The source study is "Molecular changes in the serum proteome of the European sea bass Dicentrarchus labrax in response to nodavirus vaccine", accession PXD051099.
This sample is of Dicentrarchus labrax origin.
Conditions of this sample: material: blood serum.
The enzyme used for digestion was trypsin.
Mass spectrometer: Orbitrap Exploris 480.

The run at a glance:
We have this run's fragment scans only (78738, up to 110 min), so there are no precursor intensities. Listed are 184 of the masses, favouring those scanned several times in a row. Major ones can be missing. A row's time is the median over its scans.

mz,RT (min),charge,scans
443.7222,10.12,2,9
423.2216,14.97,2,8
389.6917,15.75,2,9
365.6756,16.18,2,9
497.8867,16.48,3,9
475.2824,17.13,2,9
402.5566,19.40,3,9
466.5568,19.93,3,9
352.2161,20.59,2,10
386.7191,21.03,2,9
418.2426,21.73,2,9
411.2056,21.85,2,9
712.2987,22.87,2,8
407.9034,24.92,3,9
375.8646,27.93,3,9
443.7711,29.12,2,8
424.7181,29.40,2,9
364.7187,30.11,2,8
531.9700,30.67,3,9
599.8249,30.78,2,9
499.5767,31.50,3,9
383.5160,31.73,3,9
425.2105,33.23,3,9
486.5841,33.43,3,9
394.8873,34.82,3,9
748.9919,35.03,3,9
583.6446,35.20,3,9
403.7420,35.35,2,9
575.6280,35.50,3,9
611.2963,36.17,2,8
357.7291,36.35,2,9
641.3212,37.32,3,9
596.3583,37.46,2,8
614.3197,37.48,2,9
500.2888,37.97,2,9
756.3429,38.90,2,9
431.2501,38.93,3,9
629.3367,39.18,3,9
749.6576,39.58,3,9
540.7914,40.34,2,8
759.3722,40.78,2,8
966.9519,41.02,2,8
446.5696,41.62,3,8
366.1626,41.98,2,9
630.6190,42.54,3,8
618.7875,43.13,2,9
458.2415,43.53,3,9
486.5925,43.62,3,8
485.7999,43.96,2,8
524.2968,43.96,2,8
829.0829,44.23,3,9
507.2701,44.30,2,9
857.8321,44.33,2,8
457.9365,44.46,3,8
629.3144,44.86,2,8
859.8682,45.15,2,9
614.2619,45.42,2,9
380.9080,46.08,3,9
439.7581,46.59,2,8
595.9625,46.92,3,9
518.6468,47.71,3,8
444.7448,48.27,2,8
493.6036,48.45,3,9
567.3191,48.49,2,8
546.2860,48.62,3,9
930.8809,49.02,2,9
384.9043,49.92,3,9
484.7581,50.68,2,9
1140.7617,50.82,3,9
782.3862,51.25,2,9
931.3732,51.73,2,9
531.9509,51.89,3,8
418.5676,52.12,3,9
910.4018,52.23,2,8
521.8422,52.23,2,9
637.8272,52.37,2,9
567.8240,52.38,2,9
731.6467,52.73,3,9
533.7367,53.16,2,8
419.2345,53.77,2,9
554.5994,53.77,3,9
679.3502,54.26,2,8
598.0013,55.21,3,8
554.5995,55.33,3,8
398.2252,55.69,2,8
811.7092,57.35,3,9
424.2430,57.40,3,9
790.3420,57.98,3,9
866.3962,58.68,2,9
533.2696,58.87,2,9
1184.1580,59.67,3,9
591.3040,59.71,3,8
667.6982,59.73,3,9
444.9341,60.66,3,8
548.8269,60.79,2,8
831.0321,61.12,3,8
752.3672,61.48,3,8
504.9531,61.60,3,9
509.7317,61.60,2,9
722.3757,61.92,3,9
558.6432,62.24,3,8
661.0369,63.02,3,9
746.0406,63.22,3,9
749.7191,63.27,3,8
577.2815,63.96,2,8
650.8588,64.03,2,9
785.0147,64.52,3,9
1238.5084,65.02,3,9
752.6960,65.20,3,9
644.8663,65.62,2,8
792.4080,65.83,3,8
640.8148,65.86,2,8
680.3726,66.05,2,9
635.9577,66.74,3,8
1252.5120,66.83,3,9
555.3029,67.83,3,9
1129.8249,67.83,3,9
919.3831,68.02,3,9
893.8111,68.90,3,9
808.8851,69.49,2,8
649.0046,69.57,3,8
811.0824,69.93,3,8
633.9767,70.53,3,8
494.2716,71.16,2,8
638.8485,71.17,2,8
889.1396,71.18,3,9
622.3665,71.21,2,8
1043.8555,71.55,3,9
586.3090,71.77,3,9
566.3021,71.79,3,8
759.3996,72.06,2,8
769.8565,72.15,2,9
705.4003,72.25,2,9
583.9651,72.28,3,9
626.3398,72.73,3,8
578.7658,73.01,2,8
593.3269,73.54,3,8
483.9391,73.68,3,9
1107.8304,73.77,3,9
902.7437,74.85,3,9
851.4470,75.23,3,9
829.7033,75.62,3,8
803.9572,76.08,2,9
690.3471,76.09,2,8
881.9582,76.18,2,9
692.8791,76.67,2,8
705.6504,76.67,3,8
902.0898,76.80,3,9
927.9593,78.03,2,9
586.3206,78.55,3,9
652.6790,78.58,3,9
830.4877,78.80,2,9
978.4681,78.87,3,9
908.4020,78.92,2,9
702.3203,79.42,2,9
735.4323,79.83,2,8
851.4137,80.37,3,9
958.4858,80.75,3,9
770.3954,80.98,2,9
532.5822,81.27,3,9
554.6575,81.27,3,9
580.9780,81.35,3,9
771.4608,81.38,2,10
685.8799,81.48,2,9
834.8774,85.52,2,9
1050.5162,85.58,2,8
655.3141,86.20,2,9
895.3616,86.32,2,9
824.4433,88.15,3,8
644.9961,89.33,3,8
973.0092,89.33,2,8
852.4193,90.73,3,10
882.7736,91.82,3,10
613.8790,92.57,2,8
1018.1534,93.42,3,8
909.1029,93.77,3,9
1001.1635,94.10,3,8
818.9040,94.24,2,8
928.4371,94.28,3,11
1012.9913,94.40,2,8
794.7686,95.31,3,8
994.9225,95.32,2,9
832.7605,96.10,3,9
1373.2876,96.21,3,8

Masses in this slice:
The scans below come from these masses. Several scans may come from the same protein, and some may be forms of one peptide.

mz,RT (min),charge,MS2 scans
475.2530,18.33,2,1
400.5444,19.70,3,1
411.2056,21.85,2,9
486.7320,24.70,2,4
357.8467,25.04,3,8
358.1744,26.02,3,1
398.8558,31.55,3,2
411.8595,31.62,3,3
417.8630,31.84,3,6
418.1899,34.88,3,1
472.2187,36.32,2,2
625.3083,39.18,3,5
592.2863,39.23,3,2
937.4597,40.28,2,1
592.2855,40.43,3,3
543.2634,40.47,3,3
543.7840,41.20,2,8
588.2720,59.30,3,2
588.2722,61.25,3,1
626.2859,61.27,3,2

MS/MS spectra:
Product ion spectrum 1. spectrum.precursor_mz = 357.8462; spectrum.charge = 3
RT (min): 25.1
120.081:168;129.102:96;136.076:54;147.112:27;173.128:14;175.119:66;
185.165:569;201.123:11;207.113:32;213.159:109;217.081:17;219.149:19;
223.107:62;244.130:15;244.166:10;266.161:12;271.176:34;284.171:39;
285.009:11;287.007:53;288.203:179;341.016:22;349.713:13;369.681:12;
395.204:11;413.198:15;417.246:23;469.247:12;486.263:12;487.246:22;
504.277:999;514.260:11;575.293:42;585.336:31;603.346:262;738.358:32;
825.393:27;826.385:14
Putative peptide: VFSYYQHK (highly likely)
From: Hemopexin (D5A7I0)
Peak annotations: 120.081 -> imm F, 129.102 -> y1-H2O, 136.076 -> imm Y, 575.293 -> y4, 284.171 -> y2, 738.358 -> y5, 825.393 -> y6, 147.112 -> y1, 219.149 -> a2, 413.198 -> y6++, 266.161 -> y2-H2O, 369.681 -> y5++, 395.204 -> y3-NH3

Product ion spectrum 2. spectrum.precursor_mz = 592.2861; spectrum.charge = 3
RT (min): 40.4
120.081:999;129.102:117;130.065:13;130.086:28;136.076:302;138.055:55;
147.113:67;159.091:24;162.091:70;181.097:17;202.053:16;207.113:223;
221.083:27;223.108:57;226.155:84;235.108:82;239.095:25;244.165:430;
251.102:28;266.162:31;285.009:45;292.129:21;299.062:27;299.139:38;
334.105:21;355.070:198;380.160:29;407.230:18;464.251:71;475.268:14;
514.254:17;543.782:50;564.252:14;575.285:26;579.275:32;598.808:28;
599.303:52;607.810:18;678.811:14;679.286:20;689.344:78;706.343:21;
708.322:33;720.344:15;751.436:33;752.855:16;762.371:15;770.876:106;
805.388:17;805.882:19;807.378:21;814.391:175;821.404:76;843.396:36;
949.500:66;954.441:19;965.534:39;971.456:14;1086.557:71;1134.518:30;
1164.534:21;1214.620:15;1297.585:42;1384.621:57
Putative peptide: FSYYQHKLEDGYPK (almost certain)
From: Hemopexin (D5A7I0)
Peak annotations: 120.081 -> imm F, 244.165 -> y2, 136.076 -> imm Y, 207.113 -> a2, 814.391 -> y13++, 129.102 -> y1-H2O, 770.876 -> y12++, 226.155 -> y2-H2O, 235.108 -> b2, 689.344 -> y11++, 821.404 -> y7, 1086.557 -> y9, 464.251 -> y4, 147.113 -> y1, 949.500 -> y8, 223.108 -> internal SY-CO, 599.303 -> y10-NH3++, 543.782 -> y9++, 708.322 -> y6, 579.275 -> y5, 266.162 -> internal HK, 380.160 -> b3-H2O, 130.086 -> y1-NH3, 251.102 -> internal SY, 598.808 -> y10-H2O++, 292.129 -> internal YQ, 954.441 -> b7, 407.230 -> y3, 607.810 -> y10++, 514.254 -> y12+++, 805.388 -> y13-H2O++, 1214.620 -> y10

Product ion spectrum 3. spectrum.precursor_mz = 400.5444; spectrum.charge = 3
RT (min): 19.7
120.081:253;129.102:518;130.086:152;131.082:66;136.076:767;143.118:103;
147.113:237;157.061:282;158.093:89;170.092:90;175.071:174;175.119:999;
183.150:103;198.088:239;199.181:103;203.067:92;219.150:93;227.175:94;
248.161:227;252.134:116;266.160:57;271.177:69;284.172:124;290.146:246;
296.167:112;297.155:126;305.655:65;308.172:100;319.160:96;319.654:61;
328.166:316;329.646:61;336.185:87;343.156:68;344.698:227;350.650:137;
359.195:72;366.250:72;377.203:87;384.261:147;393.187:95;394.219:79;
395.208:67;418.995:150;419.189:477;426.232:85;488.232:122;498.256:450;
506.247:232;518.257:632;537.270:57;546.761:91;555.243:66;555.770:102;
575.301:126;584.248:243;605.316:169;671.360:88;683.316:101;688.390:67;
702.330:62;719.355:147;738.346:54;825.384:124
Against scan 1, this peptide measures about 128.09 Da heavier. The peaks in common include scan 1's y1, y2, y4, y5 and y6.
Putative peptide: KVFSYYQHK (almost certain)
From: Hemopexin (D5A7I0)
Peak annotations: 136.076 -> imm Y, 518.257 -> b8-H2O++, 129.102 -> y1-H2O, 120.081 -> imm F, 147.113 -> y1, 130.086 -> y1-NH3, 575.301 -> y4, 825.384 -> y6, 284.172 -> y2, 394.219 -> y3-H2O, 395.208 -> y3-NH3, 266.160 -> y2-H2O, 738.346 -> y5

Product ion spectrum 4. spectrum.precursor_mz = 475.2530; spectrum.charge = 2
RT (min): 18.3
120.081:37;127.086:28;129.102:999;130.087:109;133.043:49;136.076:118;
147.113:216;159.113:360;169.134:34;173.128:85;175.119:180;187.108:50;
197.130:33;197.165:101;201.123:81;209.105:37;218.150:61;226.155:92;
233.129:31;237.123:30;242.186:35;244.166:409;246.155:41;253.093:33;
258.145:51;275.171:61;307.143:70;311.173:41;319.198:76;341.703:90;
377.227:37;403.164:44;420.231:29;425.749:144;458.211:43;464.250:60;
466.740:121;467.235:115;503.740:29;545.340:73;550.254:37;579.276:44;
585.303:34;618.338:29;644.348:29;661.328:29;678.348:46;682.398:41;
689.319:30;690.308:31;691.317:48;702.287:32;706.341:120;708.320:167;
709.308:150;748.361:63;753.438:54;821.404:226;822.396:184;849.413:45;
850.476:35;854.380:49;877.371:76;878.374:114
Against scan 2, this peptide measures about 825.35 Da lighter. The peaks in common include that scan's y1, y2, y4, y5, y6 and y7.
Putative peptide: KLEDGYPK (almost certain)
From: Hemopexin (D5A7I0)
Peak annotations: 129.102 -> y1-H2O, 244.166 -> y2, 821.404 -> y7, 147.113 -> y1, 708.320 -> y6, 466.740 -> parent-NH3++, 706.341 -> b6, 136.076 -> imm Y, 130.087 -> y1-NH3, 226.155 -> y2-H2O, 464.250 -> y4, 678.348 -> a6, 579.276 -> y5, 242.186 -> b2, 690.308 -> y6-H2O, 689.319 -> b6-NH3

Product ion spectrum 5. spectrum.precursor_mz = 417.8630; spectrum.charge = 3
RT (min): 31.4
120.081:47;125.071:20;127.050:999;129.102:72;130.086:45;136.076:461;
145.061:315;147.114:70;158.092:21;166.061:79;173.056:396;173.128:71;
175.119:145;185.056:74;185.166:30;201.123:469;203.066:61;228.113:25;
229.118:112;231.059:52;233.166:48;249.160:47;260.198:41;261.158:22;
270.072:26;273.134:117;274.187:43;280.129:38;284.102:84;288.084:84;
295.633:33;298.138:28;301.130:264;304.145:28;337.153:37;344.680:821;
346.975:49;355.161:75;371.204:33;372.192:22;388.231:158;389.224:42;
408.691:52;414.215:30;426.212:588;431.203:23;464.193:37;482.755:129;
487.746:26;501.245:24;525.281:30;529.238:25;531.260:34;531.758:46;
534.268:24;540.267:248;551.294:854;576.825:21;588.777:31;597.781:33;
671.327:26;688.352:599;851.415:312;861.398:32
Putative peptide: GDDIYHYNVR (almost certain)
From: Hemopexin (D5A7I0)
Peak annotations: 551.294 -> y4, 344.680 -> y5++, 688.352 -> y5, 426.212 -> y6++, 201.123 -> internal DI-CO, 136.076 -> imm Y, 173.056 -> b2, 145.061 -> a2, 851.415 -> y6, 301.130 -> internal YH, 540.267 -> y8++, 388.231 -> y3, 175.119 -> y1, 482.755 -> y7++, 273.134 -> internal YH-CO, 229.118 -> internal DI, 288.084 -> b3, 203.066 -> internal DD-CO, 231.059 -> internal DD, 531.758 -> y8-NH3++, 274.187 -> y2, 464.193 -> internal YHY, 531.260 -> y8-H2O++, 597.781 -> y9++, 371.204 -> y3-NH3, 588.777 -> y9-H2O++, 414.215 -> internal IYH, 270.072 -> b3-H2O, 671.327 -> y5-NH3, 529.238 -> internal DIYH, 534.268 -> y4-NH3, 158.092 -> y1-NH3

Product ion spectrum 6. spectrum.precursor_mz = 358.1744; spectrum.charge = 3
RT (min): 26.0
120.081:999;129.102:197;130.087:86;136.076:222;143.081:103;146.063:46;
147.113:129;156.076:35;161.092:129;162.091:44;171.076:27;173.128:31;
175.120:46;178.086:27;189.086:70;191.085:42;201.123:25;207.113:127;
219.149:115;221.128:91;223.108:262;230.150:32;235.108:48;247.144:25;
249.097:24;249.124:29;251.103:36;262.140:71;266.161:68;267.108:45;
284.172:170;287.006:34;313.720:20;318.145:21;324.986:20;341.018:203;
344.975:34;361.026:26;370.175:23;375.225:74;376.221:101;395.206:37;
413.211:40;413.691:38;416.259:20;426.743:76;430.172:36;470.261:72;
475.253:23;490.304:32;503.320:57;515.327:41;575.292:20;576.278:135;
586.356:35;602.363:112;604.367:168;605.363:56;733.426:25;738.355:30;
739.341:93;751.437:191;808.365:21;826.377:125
Against scan 1, the neutral mass is about 0.98 Da heavier. Shared peaks include scan 1's y1 and y2. Shifted by that mass, divided by the ion's charge: that scan's y4 to 576.278, y5 to 739.341, y5++ to 370.175, y6 to 826.377, y6++ to 413.691.
Putative peptide: VFSYYQ(+0.98)HK (almost certain)
From: Hemopexin (D5A7I0)
Peak annotations: 120.081 -> imm F, 223.108 -> internal SY-CO, 136.076 -> imm Y, 129.102 -> y1-H2O, 284.172 -> y2, 576.278 -> y4, 147.113 -> y1, 207.113 -> y3++, 826.377 -> y6, 219.149 -> a2, 739.341 -> y5, 130.087 -> y1-NH3, 266.161 -> y2-H2O, 235.108 -> internal FS, 267.108 -> internal Q(+0.98)H, 413.211 -> y3, 413.691 -> y6++, 395.206 -> y3-H2O, 251.103 -> internal SY, 430.172 -> internal YQ(+0.98)H, 247.144 -> b2, 370.175 -> y5++, 808.365 -> y6-H2O

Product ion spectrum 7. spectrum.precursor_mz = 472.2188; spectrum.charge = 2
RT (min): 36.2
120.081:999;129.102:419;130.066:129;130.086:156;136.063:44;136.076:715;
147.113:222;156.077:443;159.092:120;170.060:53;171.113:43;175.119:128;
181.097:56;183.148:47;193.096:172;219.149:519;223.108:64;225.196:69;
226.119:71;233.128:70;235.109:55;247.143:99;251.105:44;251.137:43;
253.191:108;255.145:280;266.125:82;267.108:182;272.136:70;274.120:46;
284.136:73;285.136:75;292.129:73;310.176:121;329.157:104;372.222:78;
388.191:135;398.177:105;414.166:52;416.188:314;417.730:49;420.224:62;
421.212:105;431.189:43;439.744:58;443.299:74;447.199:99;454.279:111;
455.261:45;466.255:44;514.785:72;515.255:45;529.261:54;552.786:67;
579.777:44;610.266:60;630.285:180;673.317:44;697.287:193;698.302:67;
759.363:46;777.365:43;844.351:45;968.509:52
Compared with scan 1, the neutral mass is about 128.09 Da lighter. Moved by the same mass: that scan's y2 to 156.077 (y1 here), y4 to 447.199 (y3 here), y5 to 610.266 (y4 here), y6 to 697.287 (y5 here).
Putative peptide: VFSYYQH (almost certain)
From: Hemopexin (D5A7I0)
Peak annotations: 120.081 -> imm F, 136.076 -> imm Y, 219.149 -> a2, 156.077 -> y1, 697.287 -> y5, 267.108 -> y2-NH3, 247.143 -> b2, 447.199 -> y3, 266.125 -> y2-H2O, 292.129 -> internal YQ, 284.136 -> y2, 610.266 -> y4, 235.109 -> internal FS, 414.166 -> y6-NH3++, 844.351 -> y6

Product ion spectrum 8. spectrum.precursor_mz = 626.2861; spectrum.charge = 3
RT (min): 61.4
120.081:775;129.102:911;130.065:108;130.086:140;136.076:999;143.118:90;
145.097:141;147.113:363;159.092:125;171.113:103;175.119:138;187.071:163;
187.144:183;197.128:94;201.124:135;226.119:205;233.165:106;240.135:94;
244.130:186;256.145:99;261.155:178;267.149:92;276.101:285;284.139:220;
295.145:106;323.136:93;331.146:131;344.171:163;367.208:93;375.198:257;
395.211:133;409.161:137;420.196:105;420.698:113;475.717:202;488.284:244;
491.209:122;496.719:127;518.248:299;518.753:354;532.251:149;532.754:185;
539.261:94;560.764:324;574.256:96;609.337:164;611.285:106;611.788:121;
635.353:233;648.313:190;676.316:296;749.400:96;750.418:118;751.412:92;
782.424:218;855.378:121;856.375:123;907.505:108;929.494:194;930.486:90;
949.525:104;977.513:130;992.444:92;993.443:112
Putative peptide: NPTDHDHMFFFLNNK (almost certain)
From: Hemopexin (D5A7I0)
Peak annotations: 129.102 -> y1-H2O, 120.081 -> imm F, 147.113 -> y1, 375.198 -> y3, 488.284 -> y4, 635.353 -> y5, 782.424 -> y6, 929.494 -> y7, 244.130 -> y2-NH3, 261.155 -> y2, 130.086 -> y1-NH3, 409.161 -> b7++, 295.145 -> b3-H2O

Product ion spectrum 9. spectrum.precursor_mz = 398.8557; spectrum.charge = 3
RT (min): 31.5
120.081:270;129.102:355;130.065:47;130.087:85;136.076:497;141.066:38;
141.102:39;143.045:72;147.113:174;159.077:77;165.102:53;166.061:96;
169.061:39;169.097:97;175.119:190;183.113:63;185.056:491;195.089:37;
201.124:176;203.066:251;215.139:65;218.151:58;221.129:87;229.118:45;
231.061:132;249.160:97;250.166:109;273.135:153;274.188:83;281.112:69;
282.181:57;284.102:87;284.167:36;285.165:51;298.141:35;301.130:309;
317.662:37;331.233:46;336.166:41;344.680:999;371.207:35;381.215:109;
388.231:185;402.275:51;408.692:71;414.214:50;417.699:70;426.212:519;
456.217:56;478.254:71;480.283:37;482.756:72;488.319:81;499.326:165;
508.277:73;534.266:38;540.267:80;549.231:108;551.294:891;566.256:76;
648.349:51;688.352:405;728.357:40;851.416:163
Relative to scan 5, this peptide measures about 57.02 Da lighter. Recurring here: that scan's y3, y4, y5, y5++, y6, y6++, y7++ and y8++. Moved by the same mass: scan 5's b3 to 231.061 (b2 here).
Putative peptide: DDIYHYNVR (almost certain)
From: Hemopexin (D5A7I0)
Peak annotations: 344.680 -> y5++, 551.294 -> y4, 426.212 -> y6++, 136.076 -> imm Y, 688.352 -> y5, 301.130 -> internal YH, 203.066 -> a2, 175.119 -> y1, 388.231 -> y3, 201.124 -> internal DI-CO, 851.416 -> y6, 273.135 -> internal YH-CO, 231.061 -> b2, 274.188 -> y2, 540.267 -> y8++, 482.756 -> y7++, 417.699 -> y6-NH3++, 414.214 -> internal IYH, 229.118 -> internal DI, 336.166 -> y5-NH3++, 534.266 -> y4-NH3, 371.207 -> y3-NH3

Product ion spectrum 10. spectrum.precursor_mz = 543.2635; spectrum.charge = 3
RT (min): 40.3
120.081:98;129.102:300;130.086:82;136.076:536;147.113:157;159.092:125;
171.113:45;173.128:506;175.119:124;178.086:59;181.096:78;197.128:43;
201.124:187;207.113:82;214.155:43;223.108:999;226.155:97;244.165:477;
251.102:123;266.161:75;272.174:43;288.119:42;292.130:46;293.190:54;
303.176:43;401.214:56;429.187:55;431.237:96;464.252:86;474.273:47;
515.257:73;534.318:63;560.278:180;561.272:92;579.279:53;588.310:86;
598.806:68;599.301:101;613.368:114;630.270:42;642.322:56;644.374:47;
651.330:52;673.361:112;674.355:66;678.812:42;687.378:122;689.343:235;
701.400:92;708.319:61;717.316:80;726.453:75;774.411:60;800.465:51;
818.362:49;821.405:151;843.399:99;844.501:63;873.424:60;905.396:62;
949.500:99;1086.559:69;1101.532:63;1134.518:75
Relative to scan 2, the neutral mass is about 147.07 Da lighter. Shared peaks include that scan's y2, y4, y5, y6, y7, y8, y9 and y11++.
Putative peptide: SYYQHKLEDGYPK (almost certain)
From: Hemopexin (D5A7I0)
Peak annotations: 223.108 -> a2, 136.076 -> imm Y, 244.165 -> y2, 129.102 -> y1-H2O, 689.343 -> y11++, 147.113 -> y1, 821.405 -> y7, 251.102 -> b2, 599.301 -> y10-NH3++, 949.500 -> y8, 226.155 -> y2-H2O, 561.272 -> y5-H2O, 464.252 -> y4, 130.086 -> y1-NH3, 266.161 -> internal HK, 1086.559 -> y9, 598.806 -> y10-H2O++, 708.319 -> y6, 429.187 -> internal YQH, 579.279 -> y5, 292.130 -> internal YQ

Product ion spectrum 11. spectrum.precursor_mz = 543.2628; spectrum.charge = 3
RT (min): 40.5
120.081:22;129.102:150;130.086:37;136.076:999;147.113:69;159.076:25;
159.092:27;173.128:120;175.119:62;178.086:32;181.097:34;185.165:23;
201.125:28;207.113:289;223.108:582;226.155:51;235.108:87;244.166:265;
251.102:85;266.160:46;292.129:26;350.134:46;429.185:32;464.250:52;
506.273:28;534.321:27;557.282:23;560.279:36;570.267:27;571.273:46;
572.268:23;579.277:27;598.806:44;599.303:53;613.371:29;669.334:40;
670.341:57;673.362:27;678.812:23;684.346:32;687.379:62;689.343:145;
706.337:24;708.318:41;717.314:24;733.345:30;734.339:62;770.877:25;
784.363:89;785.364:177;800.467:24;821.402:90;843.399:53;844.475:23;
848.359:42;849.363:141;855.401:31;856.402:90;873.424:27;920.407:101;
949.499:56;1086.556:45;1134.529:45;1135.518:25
The same precursor as scan 10 and at about the same time. The peaks in common include that scan's y2, y4, y5, y6, y7, y8, y9 and y11++.
Putative peptide: SYYQHKLEDGYPK (almost certain)
From: Hemopexin (D5A7I0)
Peak annotations: 136.076 -> imm Y, 223.108 -> a2, 244.166 -> y2, 129.102 -> y1-H2O, 689.343 -> y11++, 821.402 -> y7, 251.102 -> b2, 147.113 -> y1, 949.499 -> y8, 599.303 -> y10-NH3++, 464.250 -> y4, 226.155 -> y2-H2O, 266.160 -> internal HK, 1086.556 -> y9, 598.806 -> y10-H2O++, 708.318 -> y6, 130.086 -> y1-NH3, 429.185 -> internal YQH, 579.277 -> y5, 292.129 -> internal YQ, 770.877 -> y12++, 557.282 -> internal YQHK

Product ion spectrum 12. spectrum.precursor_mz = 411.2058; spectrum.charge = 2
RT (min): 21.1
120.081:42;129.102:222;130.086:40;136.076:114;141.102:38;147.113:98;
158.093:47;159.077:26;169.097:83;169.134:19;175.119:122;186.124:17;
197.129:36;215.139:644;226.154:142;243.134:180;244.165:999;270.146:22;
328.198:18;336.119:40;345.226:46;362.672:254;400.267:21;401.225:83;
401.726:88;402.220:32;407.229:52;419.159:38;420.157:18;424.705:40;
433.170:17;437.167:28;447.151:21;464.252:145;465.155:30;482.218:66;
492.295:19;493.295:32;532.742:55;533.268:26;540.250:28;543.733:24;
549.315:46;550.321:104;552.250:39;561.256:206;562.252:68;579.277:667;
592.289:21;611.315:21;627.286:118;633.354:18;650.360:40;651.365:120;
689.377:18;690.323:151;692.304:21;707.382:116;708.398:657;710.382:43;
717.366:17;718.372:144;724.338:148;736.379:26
Relative to scan 4, the neutral mass is about 128.09 Da lighter. The peaks in common include that scan's y1, y2, y4 and y5.
Putative peptide: LEDGYPK (highly likely)
From: Hemopexin (D5A7I0)
Peak annotations: 244.165 -> y2, 579.277 -> y5, 215.139 -> a2, 129.102 -> y1-H2O, 243.134 -> b2, 464.252 -> y4, 226.154 -> y2-H2O, 136.076 -> imm Y, 147.113 -> y1, 562.252 -> y5-NH3, 407.229 -> y3, 130.086 -> y1-NH3, 336.119 -> internal DGY, 433.170 -> internal DGYP

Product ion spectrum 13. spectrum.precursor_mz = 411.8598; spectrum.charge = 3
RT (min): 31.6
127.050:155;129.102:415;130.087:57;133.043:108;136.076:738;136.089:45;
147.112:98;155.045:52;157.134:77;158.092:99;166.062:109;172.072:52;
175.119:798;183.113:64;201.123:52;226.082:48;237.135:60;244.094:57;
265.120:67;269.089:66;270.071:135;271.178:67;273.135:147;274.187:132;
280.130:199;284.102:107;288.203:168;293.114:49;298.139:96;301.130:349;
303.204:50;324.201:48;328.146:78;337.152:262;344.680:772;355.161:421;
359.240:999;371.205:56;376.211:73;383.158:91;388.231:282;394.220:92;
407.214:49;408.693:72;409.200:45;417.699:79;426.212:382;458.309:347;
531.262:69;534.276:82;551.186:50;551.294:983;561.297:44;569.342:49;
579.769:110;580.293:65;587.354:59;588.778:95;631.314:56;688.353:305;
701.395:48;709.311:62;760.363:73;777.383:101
Against scan 5, this peptide measures about 18.01 Da lighter. Shared peaks include that scan's y1, y2, y3, y4, y5, y5++ and y6++. Moved by the same mass, divided by the ion's charge: that scan's b3 to 270.071, y8++ to 531.262, y9++ to 588.778.
Putative peptide: GDD(-18.01)IYHYNVR (more likely than not); alternatively GD(-18.01)DIYHYNVR (less likely)
The peaks do not settle the modification site.
From: Hemopexin (D5A7I0)
Peak annotations (top candidate): 551.294 -> y4, 175.119 -> y1, 344.680 -> y5++, 136.076 -> imm Y, 355.161 -> a4, 426.212 -> y6++, 301.130 -> internal YH, 688.353 -> y5, 388.231 -> y3, 273.135 -> internal YH-CO, 270.071 -> b3, 274.187 -> y2, 579.769 -> y9-H2O++, 158.092 -> y1-NH3, 588.778 -> y9++, 383.158 -> b4, 417.699 -> y6-NH3++, 531.262 -> y8++, 371.205 -> y3-NH3, 155.045 -> b2-H2O

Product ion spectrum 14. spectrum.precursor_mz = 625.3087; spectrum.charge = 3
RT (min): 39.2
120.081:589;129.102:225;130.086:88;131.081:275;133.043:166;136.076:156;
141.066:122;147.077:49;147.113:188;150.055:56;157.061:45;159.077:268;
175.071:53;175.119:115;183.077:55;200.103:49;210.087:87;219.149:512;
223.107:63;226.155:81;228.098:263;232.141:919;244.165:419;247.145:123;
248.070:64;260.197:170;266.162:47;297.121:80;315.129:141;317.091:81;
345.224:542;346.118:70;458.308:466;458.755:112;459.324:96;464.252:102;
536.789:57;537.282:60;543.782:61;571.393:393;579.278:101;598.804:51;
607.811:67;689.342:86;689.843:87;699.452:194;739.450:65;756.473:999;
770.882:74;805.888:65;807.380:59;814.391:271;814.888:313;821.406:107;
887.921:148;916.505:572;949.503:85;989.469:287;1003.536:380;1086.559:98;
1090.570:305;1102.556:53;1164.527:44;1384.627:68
Against scan 2, the neutral mass is about 99.07 Da heavier. Shared peaks include that scan's y7, y8, y9, y9++, y10++, y11++, y12++ and y13++.
Putative peptide: VFSYYQHKLEDGYPK (almost certain)
From: Hemopexin (D5A7I0)
Peak annotations: 120.081 -> imm F, 219.149 -> a2, 244.165 -> y2, 814.888 -> y13++ M+1, 814.391 -> y13++, 129.102 -> y1-H2O, 147.113 -> y1, 136.076 -> imm Y, 887.921 -> y14++, 247.145 -> b2, 821.406 -> y7, 464.252 -> y4, 579.278 -> y5, 1086.559 -> y9, 130.086 -> y1-NH3, 689.843 -> y11++ M+1, 689.342 -> y11++, 949.503 -> y8, 226.155 -> y2-H2O, 770.882 -> y12++, 607.811 -> y10++, 543.782 -> y9++, 598.804 -> y10-H2O++
Probably co-isolated: GTSSC(+57.02)GQLLIGR/2 at m/z 624.82, with 159.077 -> b2, 175.119 -> y1, 232.141 -> y2, 345.224 -> y3, 458.308 -> y4, 571.393 -> y5, 699.452 -> y6, 756.473 -> y7, 916.505 -> y8, 1003.536 -> y9, 1090.570 -> y10

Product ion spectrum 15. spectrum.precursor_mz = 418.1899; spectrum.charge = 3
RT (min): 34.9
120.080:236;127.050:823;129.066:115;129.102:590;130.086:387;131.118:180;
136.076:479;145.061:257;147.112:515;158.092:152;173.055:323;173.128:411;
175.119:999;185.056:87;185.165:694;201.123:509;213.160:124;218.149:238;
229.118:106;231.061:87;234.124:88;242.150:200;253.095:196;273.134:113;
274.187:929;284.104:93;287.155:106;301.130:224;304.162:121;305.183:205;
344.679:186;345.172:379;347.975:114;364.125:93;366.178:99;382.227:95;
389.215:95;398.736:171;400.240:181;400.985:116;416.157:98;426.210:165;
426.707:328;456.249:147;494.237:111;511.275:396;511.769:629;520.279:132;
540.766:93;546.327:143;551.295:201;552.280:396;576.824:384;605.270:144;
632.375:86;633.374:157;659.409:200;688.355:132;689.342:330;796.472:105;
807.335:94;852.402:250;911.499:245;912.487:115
Against scan 5, the neutral mass is about 0.98 Da heavier. The peaks in common include scan 5's b2, y1 and y2. Shifted by that mass, divided by the ion's charge: that scan's y3 to 389.215, y4 to 552.280, y5 to 689.342, y5++ to 345.172, y6 to 852.402.
Putative peptide: GDDIYHYN(+0.98)VR (almost certain)
From: Hemopexin (D5A7I0)
Peak annotations: 175.119 -> y1, 274.187 -> y2, 136.076 -> imm Y, 552.280 -> y4, 345.172 -> y5++, 689.342 -> y5, 426.707 -> y6++, 173.055 -> b2, 145.061 -> a2, 852.402 -> y6, 158.092 -> y1-NH3, 416.157 -> internal HYN(+0.98), 389.215 -> y3, 540.766 -> y8++

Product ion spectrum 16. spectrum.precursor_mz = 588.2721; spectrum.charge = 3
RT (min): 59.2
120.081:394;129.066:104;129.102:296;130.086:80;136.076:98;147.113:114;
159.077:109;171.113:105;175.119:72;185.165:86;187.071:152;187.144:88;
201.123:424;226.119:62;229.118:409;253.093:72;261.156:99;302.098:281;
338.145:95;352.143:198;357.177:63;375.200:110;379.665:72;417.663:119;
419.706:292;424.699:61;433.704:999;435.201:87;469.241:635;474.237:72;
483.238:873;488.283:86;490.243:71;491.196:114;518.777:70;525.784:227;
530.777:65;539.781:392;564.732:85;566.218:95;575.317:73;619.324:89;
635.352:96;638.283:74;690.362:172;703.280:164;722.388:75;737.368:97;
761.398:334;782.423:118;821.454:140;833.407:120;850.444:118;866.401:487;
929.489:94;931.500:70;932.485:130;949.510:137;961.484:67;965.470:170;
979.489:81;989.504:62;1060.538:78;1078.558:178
Relative to scan 8, the neutral mass is about 114.04 Da lighter. Recurring here: that scan's y1, y2, y3, y4, y5, y6 and y7. Moved by the same mass, divided by the ion's charge: scan 8's b7++ to 352.143 (b6++ here).
Putative peptide: PTDHDHMFFFLNNK (almost certain)
From: Hemopexin (D5A7I0)
Peak annotations: 120.081 -> imm F, 129.102 -> y1-H2O, 352.143 -> b6++, 703.280 -> b6, 417.663 -> b7++, 782.423 -> y6, 491.196 -> b8++, 147.113 -> y1, 375.200 -> y3, 171.113 -> a2, 261.156 -> y2, 635.352 -> y5, 566.218 -> b5, 929.489 -> y7, 488.283 -> y4, 564.732 -> b9++, 130.086 -> y1-NH3, 1060.538 -> y8

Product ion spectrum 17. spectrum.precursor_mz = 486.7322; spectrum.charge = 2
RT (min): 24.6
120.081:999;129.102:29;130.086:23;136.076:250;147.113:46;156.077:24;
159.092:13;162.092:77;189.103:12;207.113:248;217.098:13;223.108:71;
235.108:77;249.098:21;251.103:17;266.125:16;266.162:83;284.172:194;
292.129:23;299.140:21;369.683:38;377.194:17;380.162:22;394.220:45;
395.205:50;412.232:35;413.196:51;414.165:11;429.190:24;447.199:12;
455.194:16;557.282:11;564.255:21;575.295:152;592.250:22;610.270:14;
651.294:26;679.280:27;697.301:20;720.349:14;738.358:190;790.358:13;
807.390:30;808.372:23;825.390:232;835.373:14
Compared with scan 1, this peptide measures about 99.07 Da lighter. Shared peaks include scan 1's y1, y2, y4, y5, y5++, y6 and y6++.
Putative peptide: FSYYQHK (almost certain)
From: Hemopexin (D5A7I0)
Peak annotations: 120.081 -> imm F, 136.076 -> imm Y, 207.113 -> a2, 825.390 -> y6, 284.172 -> y2, 738.358 -> y5, 575.295 -> y4, 266.162 -> y2-H2O, 235.108 -> b2, 223.108 -> internal SY-CO, 413.196 -> y6++, 395.205 -> y3-NH3, 147.113 -> y1, 394.220 -> y3-H2O, 369.683 -> y5++, 412.232 -> y3, 129.102 -> y1-H2O, 429.190 -> internal YQH, 292.129 -> internal YQ, 130.086 -> y1-NH3, 592.250 -> internal YYQH, 380.162 -> b3-H2O, 251.103 -> internal SY, 455.194 -> internal YYQ, 266.125 -> internal QH, 217.098 -> b2-H2O, 414.165 -> internal SYY, 557.282 -> y4-H2O

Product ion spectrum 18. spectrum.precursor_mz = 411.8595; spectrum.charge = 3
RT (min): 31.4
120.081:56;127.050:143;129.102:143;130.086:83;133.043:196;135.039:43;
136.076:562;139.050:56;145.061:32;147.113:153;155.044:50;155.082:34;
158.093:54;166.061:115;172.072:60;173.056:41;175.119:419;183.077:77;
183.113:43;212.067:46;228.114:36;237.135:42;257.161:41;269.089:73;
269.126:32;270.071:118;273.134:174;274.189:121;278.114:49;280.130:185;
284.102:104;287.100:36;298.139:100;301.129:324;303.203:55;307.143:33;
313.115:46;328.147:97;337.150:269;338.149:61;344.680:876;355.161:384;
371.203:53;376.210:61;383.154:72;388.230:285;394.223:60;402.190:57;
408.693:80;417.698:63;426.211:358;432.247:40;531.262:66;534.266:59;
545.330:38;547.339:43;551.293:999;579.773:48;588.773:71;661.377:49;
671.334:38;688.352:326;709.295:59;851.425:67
Compared with scan 5, this peptide measures about 18.01 Da lighter. The peaks in common include that scan's b2, y1, y2, y3, y4, y5, y5++ and y6++. Shifted by that mass, divided by the ion's charge: that scan's b3 to 270.071, y8++ to 531.262, y9++ to 588.773.
Putative peptide: GDD(-18.01)IYHYNVR (highly likely)
From: Hemopexin (D5A7I0)
Peak annotations: 551.293 -> y4, 344.680 -> y5++, 136.076 -> imm Y, 175.119 -> y1, 355.161 -> a4, 426.211 -> y6++, 688.352 -> y5, 301.129 -> internal YH, 388.230 -> y3, 273.134 -> internal YH-CO, 274.189 -> y2, 270.071 -> b3, 383.154 -> b4, 588.773 -> y9++, 531.262 -> y8++, 417.698 -> y6-NH3++, 534.266 -> y4-NH3, 158.093 -> y1-NH3, 371.203 -> y3-NH3, 155.044 -> b2-H2O, 278.114 -> internal YN, 579.773 -> y9-H2O++, 257.161 -> y2-NH3, 173.056 -> b2, 145.061 -> a2

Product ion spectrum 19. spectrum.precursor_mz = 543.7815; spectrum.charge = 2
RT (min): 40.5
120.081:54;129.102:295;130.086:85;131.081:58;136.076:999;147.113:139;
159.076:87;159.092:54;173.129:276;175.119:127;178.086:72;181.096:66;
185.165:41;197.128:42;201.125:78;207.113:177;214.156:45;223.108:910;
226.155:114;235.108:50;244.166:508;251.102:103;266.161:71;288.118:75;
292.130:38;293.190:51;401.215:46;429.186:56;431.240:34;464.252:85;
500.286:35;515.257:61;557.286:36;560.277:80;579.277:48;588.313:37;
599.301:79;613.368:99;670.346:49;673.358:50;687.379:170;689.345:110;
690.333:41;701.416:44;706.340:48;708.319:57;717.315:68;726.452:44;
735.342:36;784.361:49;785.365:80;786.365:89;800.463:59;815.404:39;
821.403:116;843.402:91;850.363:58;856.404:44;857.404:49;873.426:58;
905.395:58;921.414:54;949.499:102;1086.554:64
Compared with scan 4, the neutral mass is about 137.06 Da heavier. The peaks in common include scan 4's y1, y2, y4, y5, y6 and y7. Moved by the same mass: that scan's b6 to 843.402 (b7 here).
Putative peptide: HKLEDGYPK (almost certain)
From: Hemopexin (D5A7I0)
Peak annotations: 136.076 -> imm Y, 244.166 -> y2, 129.102 -> y1-H2O, 147.113 -> y1, 821.403 -> y7, 226.155 -> y2-H2O, 949.499 -> y8, 843.402 -> b7, 130.086 -> y1-NH3, 464.252 -> y4, 266.161 -> b2, 1086.554 -> parent, 708.319 -> y6, 579.277 -> y5, 815.404 -> a7

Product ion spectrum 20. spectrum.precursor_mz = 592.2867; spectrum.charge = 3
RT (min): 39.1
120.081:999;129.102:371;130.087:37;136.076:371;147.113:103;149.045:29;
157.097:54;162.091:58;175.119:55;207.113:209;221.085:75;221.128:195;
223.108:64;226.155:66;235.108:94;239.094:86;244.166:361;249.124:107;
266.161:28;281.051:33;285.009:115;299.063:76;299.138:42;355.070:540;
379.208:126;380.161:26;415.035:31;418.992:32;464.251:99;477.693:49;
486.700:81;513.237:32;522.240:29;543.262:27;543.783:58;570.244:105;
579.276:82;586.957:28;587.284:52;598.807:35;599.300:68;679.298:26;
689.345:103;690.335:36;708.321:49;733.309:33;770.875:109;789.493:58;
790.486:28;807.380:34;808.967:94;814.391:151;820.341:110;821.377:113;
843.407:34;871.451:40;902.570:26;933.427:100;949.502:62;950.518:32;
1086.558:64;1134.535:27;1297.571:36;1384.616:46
The same precursor as scan 2. Shared peaks include that scan's y5, y6, y8, y9, y9++, y11++, y12++ and y13++.
Putative peptide: FSYYQHKLEDGYPK (almost certain)
From: Hemopexin (D5A7I0)
Peak annotations: 120.081 -> imm F, 129.102 -> y1-H2O, 136.076 -> imm Y, 244.166 -> y2, 207.113 -> a2, 814.391 -> y13++, 770.875 -> y12++, 147.113 -> y1, 689.345 -> y11++, 464.251 -> y4, 235.108 -> b2, 579.276 -> y5, 599.300 -> y10-NH3++, 226.155 -> y2-H2O, 1086.558 -> y9, 949.502 -> y8, 543.783 -> y9++, 708.321 -> y6, 130.087 -> y1-NH3, 598.807 -> y10-H2O++, 266.161 -> internal HK, 543.262 -> y13+++, 380.161 -> b3-H2O

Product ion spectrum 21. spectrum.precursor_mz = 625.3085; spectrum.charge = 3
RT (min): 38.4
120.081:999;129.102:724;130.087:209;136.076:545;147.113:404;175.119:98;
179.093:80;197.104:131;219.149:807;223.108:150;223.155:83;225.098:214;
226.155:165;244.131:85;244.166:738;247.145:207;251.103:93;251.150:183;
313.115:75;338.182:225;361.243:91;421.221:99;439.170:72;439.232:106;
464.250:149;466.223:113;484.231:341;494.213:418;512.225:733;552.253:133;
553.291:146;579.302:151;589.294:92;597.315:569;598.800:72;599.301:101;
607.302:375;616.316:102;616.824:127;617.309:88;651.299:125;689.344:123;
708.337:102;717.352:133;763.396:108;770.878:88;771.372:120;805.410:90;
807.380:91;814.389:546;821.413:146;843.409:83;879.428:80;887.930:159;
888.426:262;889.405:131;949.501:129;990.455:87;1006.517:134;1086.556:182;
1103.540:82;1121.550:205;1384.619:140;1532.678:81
Same precursor as scan 14. Shared peaks include scan 14's y4, y7, y8, y9, y11++, y12++, y13++ and y14++.
Putative peptide: VFSYYQHKLEDGYPK (almost certain)
From: Hemopexin (D5A7I0)
Peak annotations: 120.081 -> imm F, 219.149 -> a2, 244.166 -> y2, 129.102 -> y1-H2O, 814.389 -> y13++, 136.076 -> imm Y, 147.113 -> y1, 888.426 -> y14++ M+1, 130.087 -> y1-NH3, 247.145 -> b2, 1086.556 -> y9, 226.155 -> y2-H2O, 887.930 -> y14++, 223.108 -> internal SY-CO, 464.250 -> y4, 821.413 -> y7, 949.501 -> y8, 689.344 -> y11++, 771.372 -> y12++ M+1, 599.301 -> y10-NH3++, 251.103 -> internal SY, 770.878 -> y12++, 598.800 -> y10-H2O++

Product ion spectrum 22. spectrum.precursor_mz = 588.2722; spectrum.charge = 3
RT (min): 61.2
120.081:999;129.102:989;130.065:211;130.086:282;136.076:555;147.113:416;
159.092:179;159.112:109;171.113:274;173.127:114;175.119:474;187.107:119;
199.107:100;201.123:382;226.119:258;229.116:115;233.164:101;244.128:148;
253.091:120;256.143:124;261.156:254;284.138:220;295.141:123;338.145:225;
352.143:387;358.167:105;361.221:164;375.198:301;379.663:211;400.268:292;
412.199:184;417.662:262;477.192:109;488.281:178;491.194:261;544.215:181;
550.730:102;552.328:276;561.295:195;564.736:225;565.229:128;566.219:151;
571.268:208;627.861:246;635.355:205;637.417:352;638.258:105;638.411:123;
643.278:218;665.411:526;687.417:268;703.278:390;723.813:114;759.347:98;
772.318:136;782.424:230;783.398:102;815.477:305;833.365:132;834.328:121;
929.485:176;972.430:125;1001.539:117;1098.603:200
Same precursor as scan 16, but 2 min later. Recurring here: that scan's b9++, y1, y2, y3, y4, y5, y6 and y7.
Putative peptide: PTDHDHMFFFLNNK (almost certain)
From: Hemopexin (D5A7I0)
Peak annotations: 120.081 -> imm F, 129.102 -> y1-H2O, 147.113 -> y1, 703.278 -> b6, 352.143 -> b6++, 375.198 -> y3, 130.086 -> y1-NH3, 171.113 -> a2, 417.662 -> b7++, 491.194 -> b8++, 261.156 -> y2, 782.424 -> y6, 564.736 -> b9++, 635.355 -> y5, 488.281 -> y4, 929.485 -> y7, 566.219 -> b5, 244.128 -> y2-NH3, 833.365 -> y13++, 834.328 -> b7, 358.167 -> y3-NH3, 638.258 -> b10++, 199.107 -> b2

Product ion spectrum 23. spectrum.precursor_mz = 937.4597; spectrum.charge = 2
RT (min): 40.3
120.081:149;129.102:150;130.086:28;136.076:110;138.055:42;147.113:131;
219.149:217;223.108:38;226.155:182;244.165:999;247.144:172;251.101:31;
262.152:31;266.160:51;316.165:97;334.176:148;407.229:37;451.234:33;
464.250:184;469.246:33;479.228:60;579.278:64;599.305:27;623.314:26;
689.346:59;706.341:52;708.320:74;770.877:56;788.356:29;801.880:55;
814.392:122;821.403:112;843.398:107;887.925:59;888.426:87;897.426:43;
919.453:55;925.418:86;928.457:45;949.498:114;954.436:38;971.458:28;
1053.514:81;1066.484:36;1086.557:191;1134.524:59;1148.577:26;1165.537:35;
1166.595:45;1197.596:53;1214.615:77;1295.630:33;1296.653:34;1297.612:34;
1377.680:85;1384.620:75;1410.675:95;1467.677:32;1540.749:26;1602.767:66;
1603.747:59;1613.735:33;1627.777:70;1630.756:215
Same neutral mass as scan 14, at another charge. Shared peaks include scan 14's y5, y7, y8, y9, y11++, y12++, y13++ and y14++.
Putative peptide: VFSYYQHKLEDGYPK (almost certain)
From: Hemopexin (D5A7I0)
Peak annotations: 244.165 -> y2, 219.149 -> a2, 1630.756 -> b13, 1086.557 -> y9, 464.250 -> y4, 226.155 -> y2-H2O, 247.144 -> b2, 129.102 -> y1-H2O, 120.081 -> imm F, 334.176 -> b3, 147.113 -> y1, 814.392 -> y13++, 949.498 -> y8, 821.403 -> y7, 136.076 -> imm Y, 316.165 -> b3-H2O, 1410.675 -> b11, 888.426 -> y14++ M+1, 925.418 -> b7, 1377.680 -> y11, 1053.514 -> b8, 1214.615 -> y10, 708.320 -> y6, 1627.777 -> y13, 1602.767 -> a13, 579.278 -> y5, 479.228 -> b4-H2O, 689.346 -> y11++, 887.925 -> y14++, 770.877 -> y12++, 1197.596 -> y10-NH3, 266.160 -> internal HK, 1166.595 -> b9, 928.457 -> parent-H2O++, 897.426 -> a7, 223.108 -> internal SY-CO, 407.229 -> y3, 1613.735 -> b13-NH3, 1295.630 -> b10, 1467.677 -> b12, 251.101 -> internal SY, 788.356 -> b6, 130.086 -> y1-NH3, 1540.749 -> y12

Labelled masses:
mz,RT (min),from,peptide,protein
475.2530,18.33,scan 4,KLEDGYPK,Hemopexin (D5A7I0)
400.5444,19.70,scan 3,KVFSYYQHK,Hemopexin (D5A7I0)
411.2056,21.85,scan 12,LEDGYPK,Hemopexin (D5A7I0)
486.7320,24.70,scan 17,FSYYQHK,Hemopexin (D5A7I0)
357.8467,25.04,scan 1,VFSYYQHK,Hemopexin (D5A7I0)
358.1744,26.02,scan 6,VFSYYQ(+0.98)HK,Hemopexin (D5A7I0)
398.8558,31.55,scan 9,DDIYHYNVR,Hemopexin (D5A7I0)
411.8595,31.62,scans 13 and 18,GDD(-18.01)IYHYNVR,Hemopexin (D5A7I0)
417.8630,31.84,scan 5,GDDIYHYNVR,Hemopexin (D5A7I0)
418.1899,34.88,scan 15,GDDIYHYN(+0.98)VR,Hemopexin (D5A7I0)
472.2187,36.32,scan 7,VFSYYQH,Hemopexin (D5A7I0)
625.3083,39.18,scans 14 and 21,VFSYYQHKLEDGYPK,Hemopexin (D5A7I0)
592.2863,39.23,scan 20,FSYYQHKLEDGYPK,Hemopexin (D5A7I0)
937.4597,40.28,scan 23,VFSYYQHKLEDGYPK,Hemopexin (D5A7I0)
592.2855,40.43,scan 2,FSYYQHKLEDGYPK,Hemopexin (D5A7I0)
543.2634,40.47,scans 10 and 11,SYYQHKLEDGYPK,Hemopexin (D5A7I0)
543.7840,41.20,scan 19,HKLEDGYPK,Hemopexin (D5A7I0)
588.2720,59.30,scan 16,PTDHDHMFFFLNNK,Hemopexin (D5A7I0)
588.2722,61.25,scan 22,PTDHDHMFFFLNNK,Hemopexin (D5A7I0)
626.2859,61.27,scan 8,NPTDHDHMFFFLNNK,Hemopexin (D5A7I0)

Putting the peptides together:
- Scans 1, 2, 3, 4, 5, 6, 7, 8, 9, 10, 11, 12, 13, 14, 15, 16, 17, 18, 19, 20, 21, 22 and 23: 14 peptides of Hemopexin (D5A7I0). These scans cover residues 93-122 and 156-165 of its 427 residues.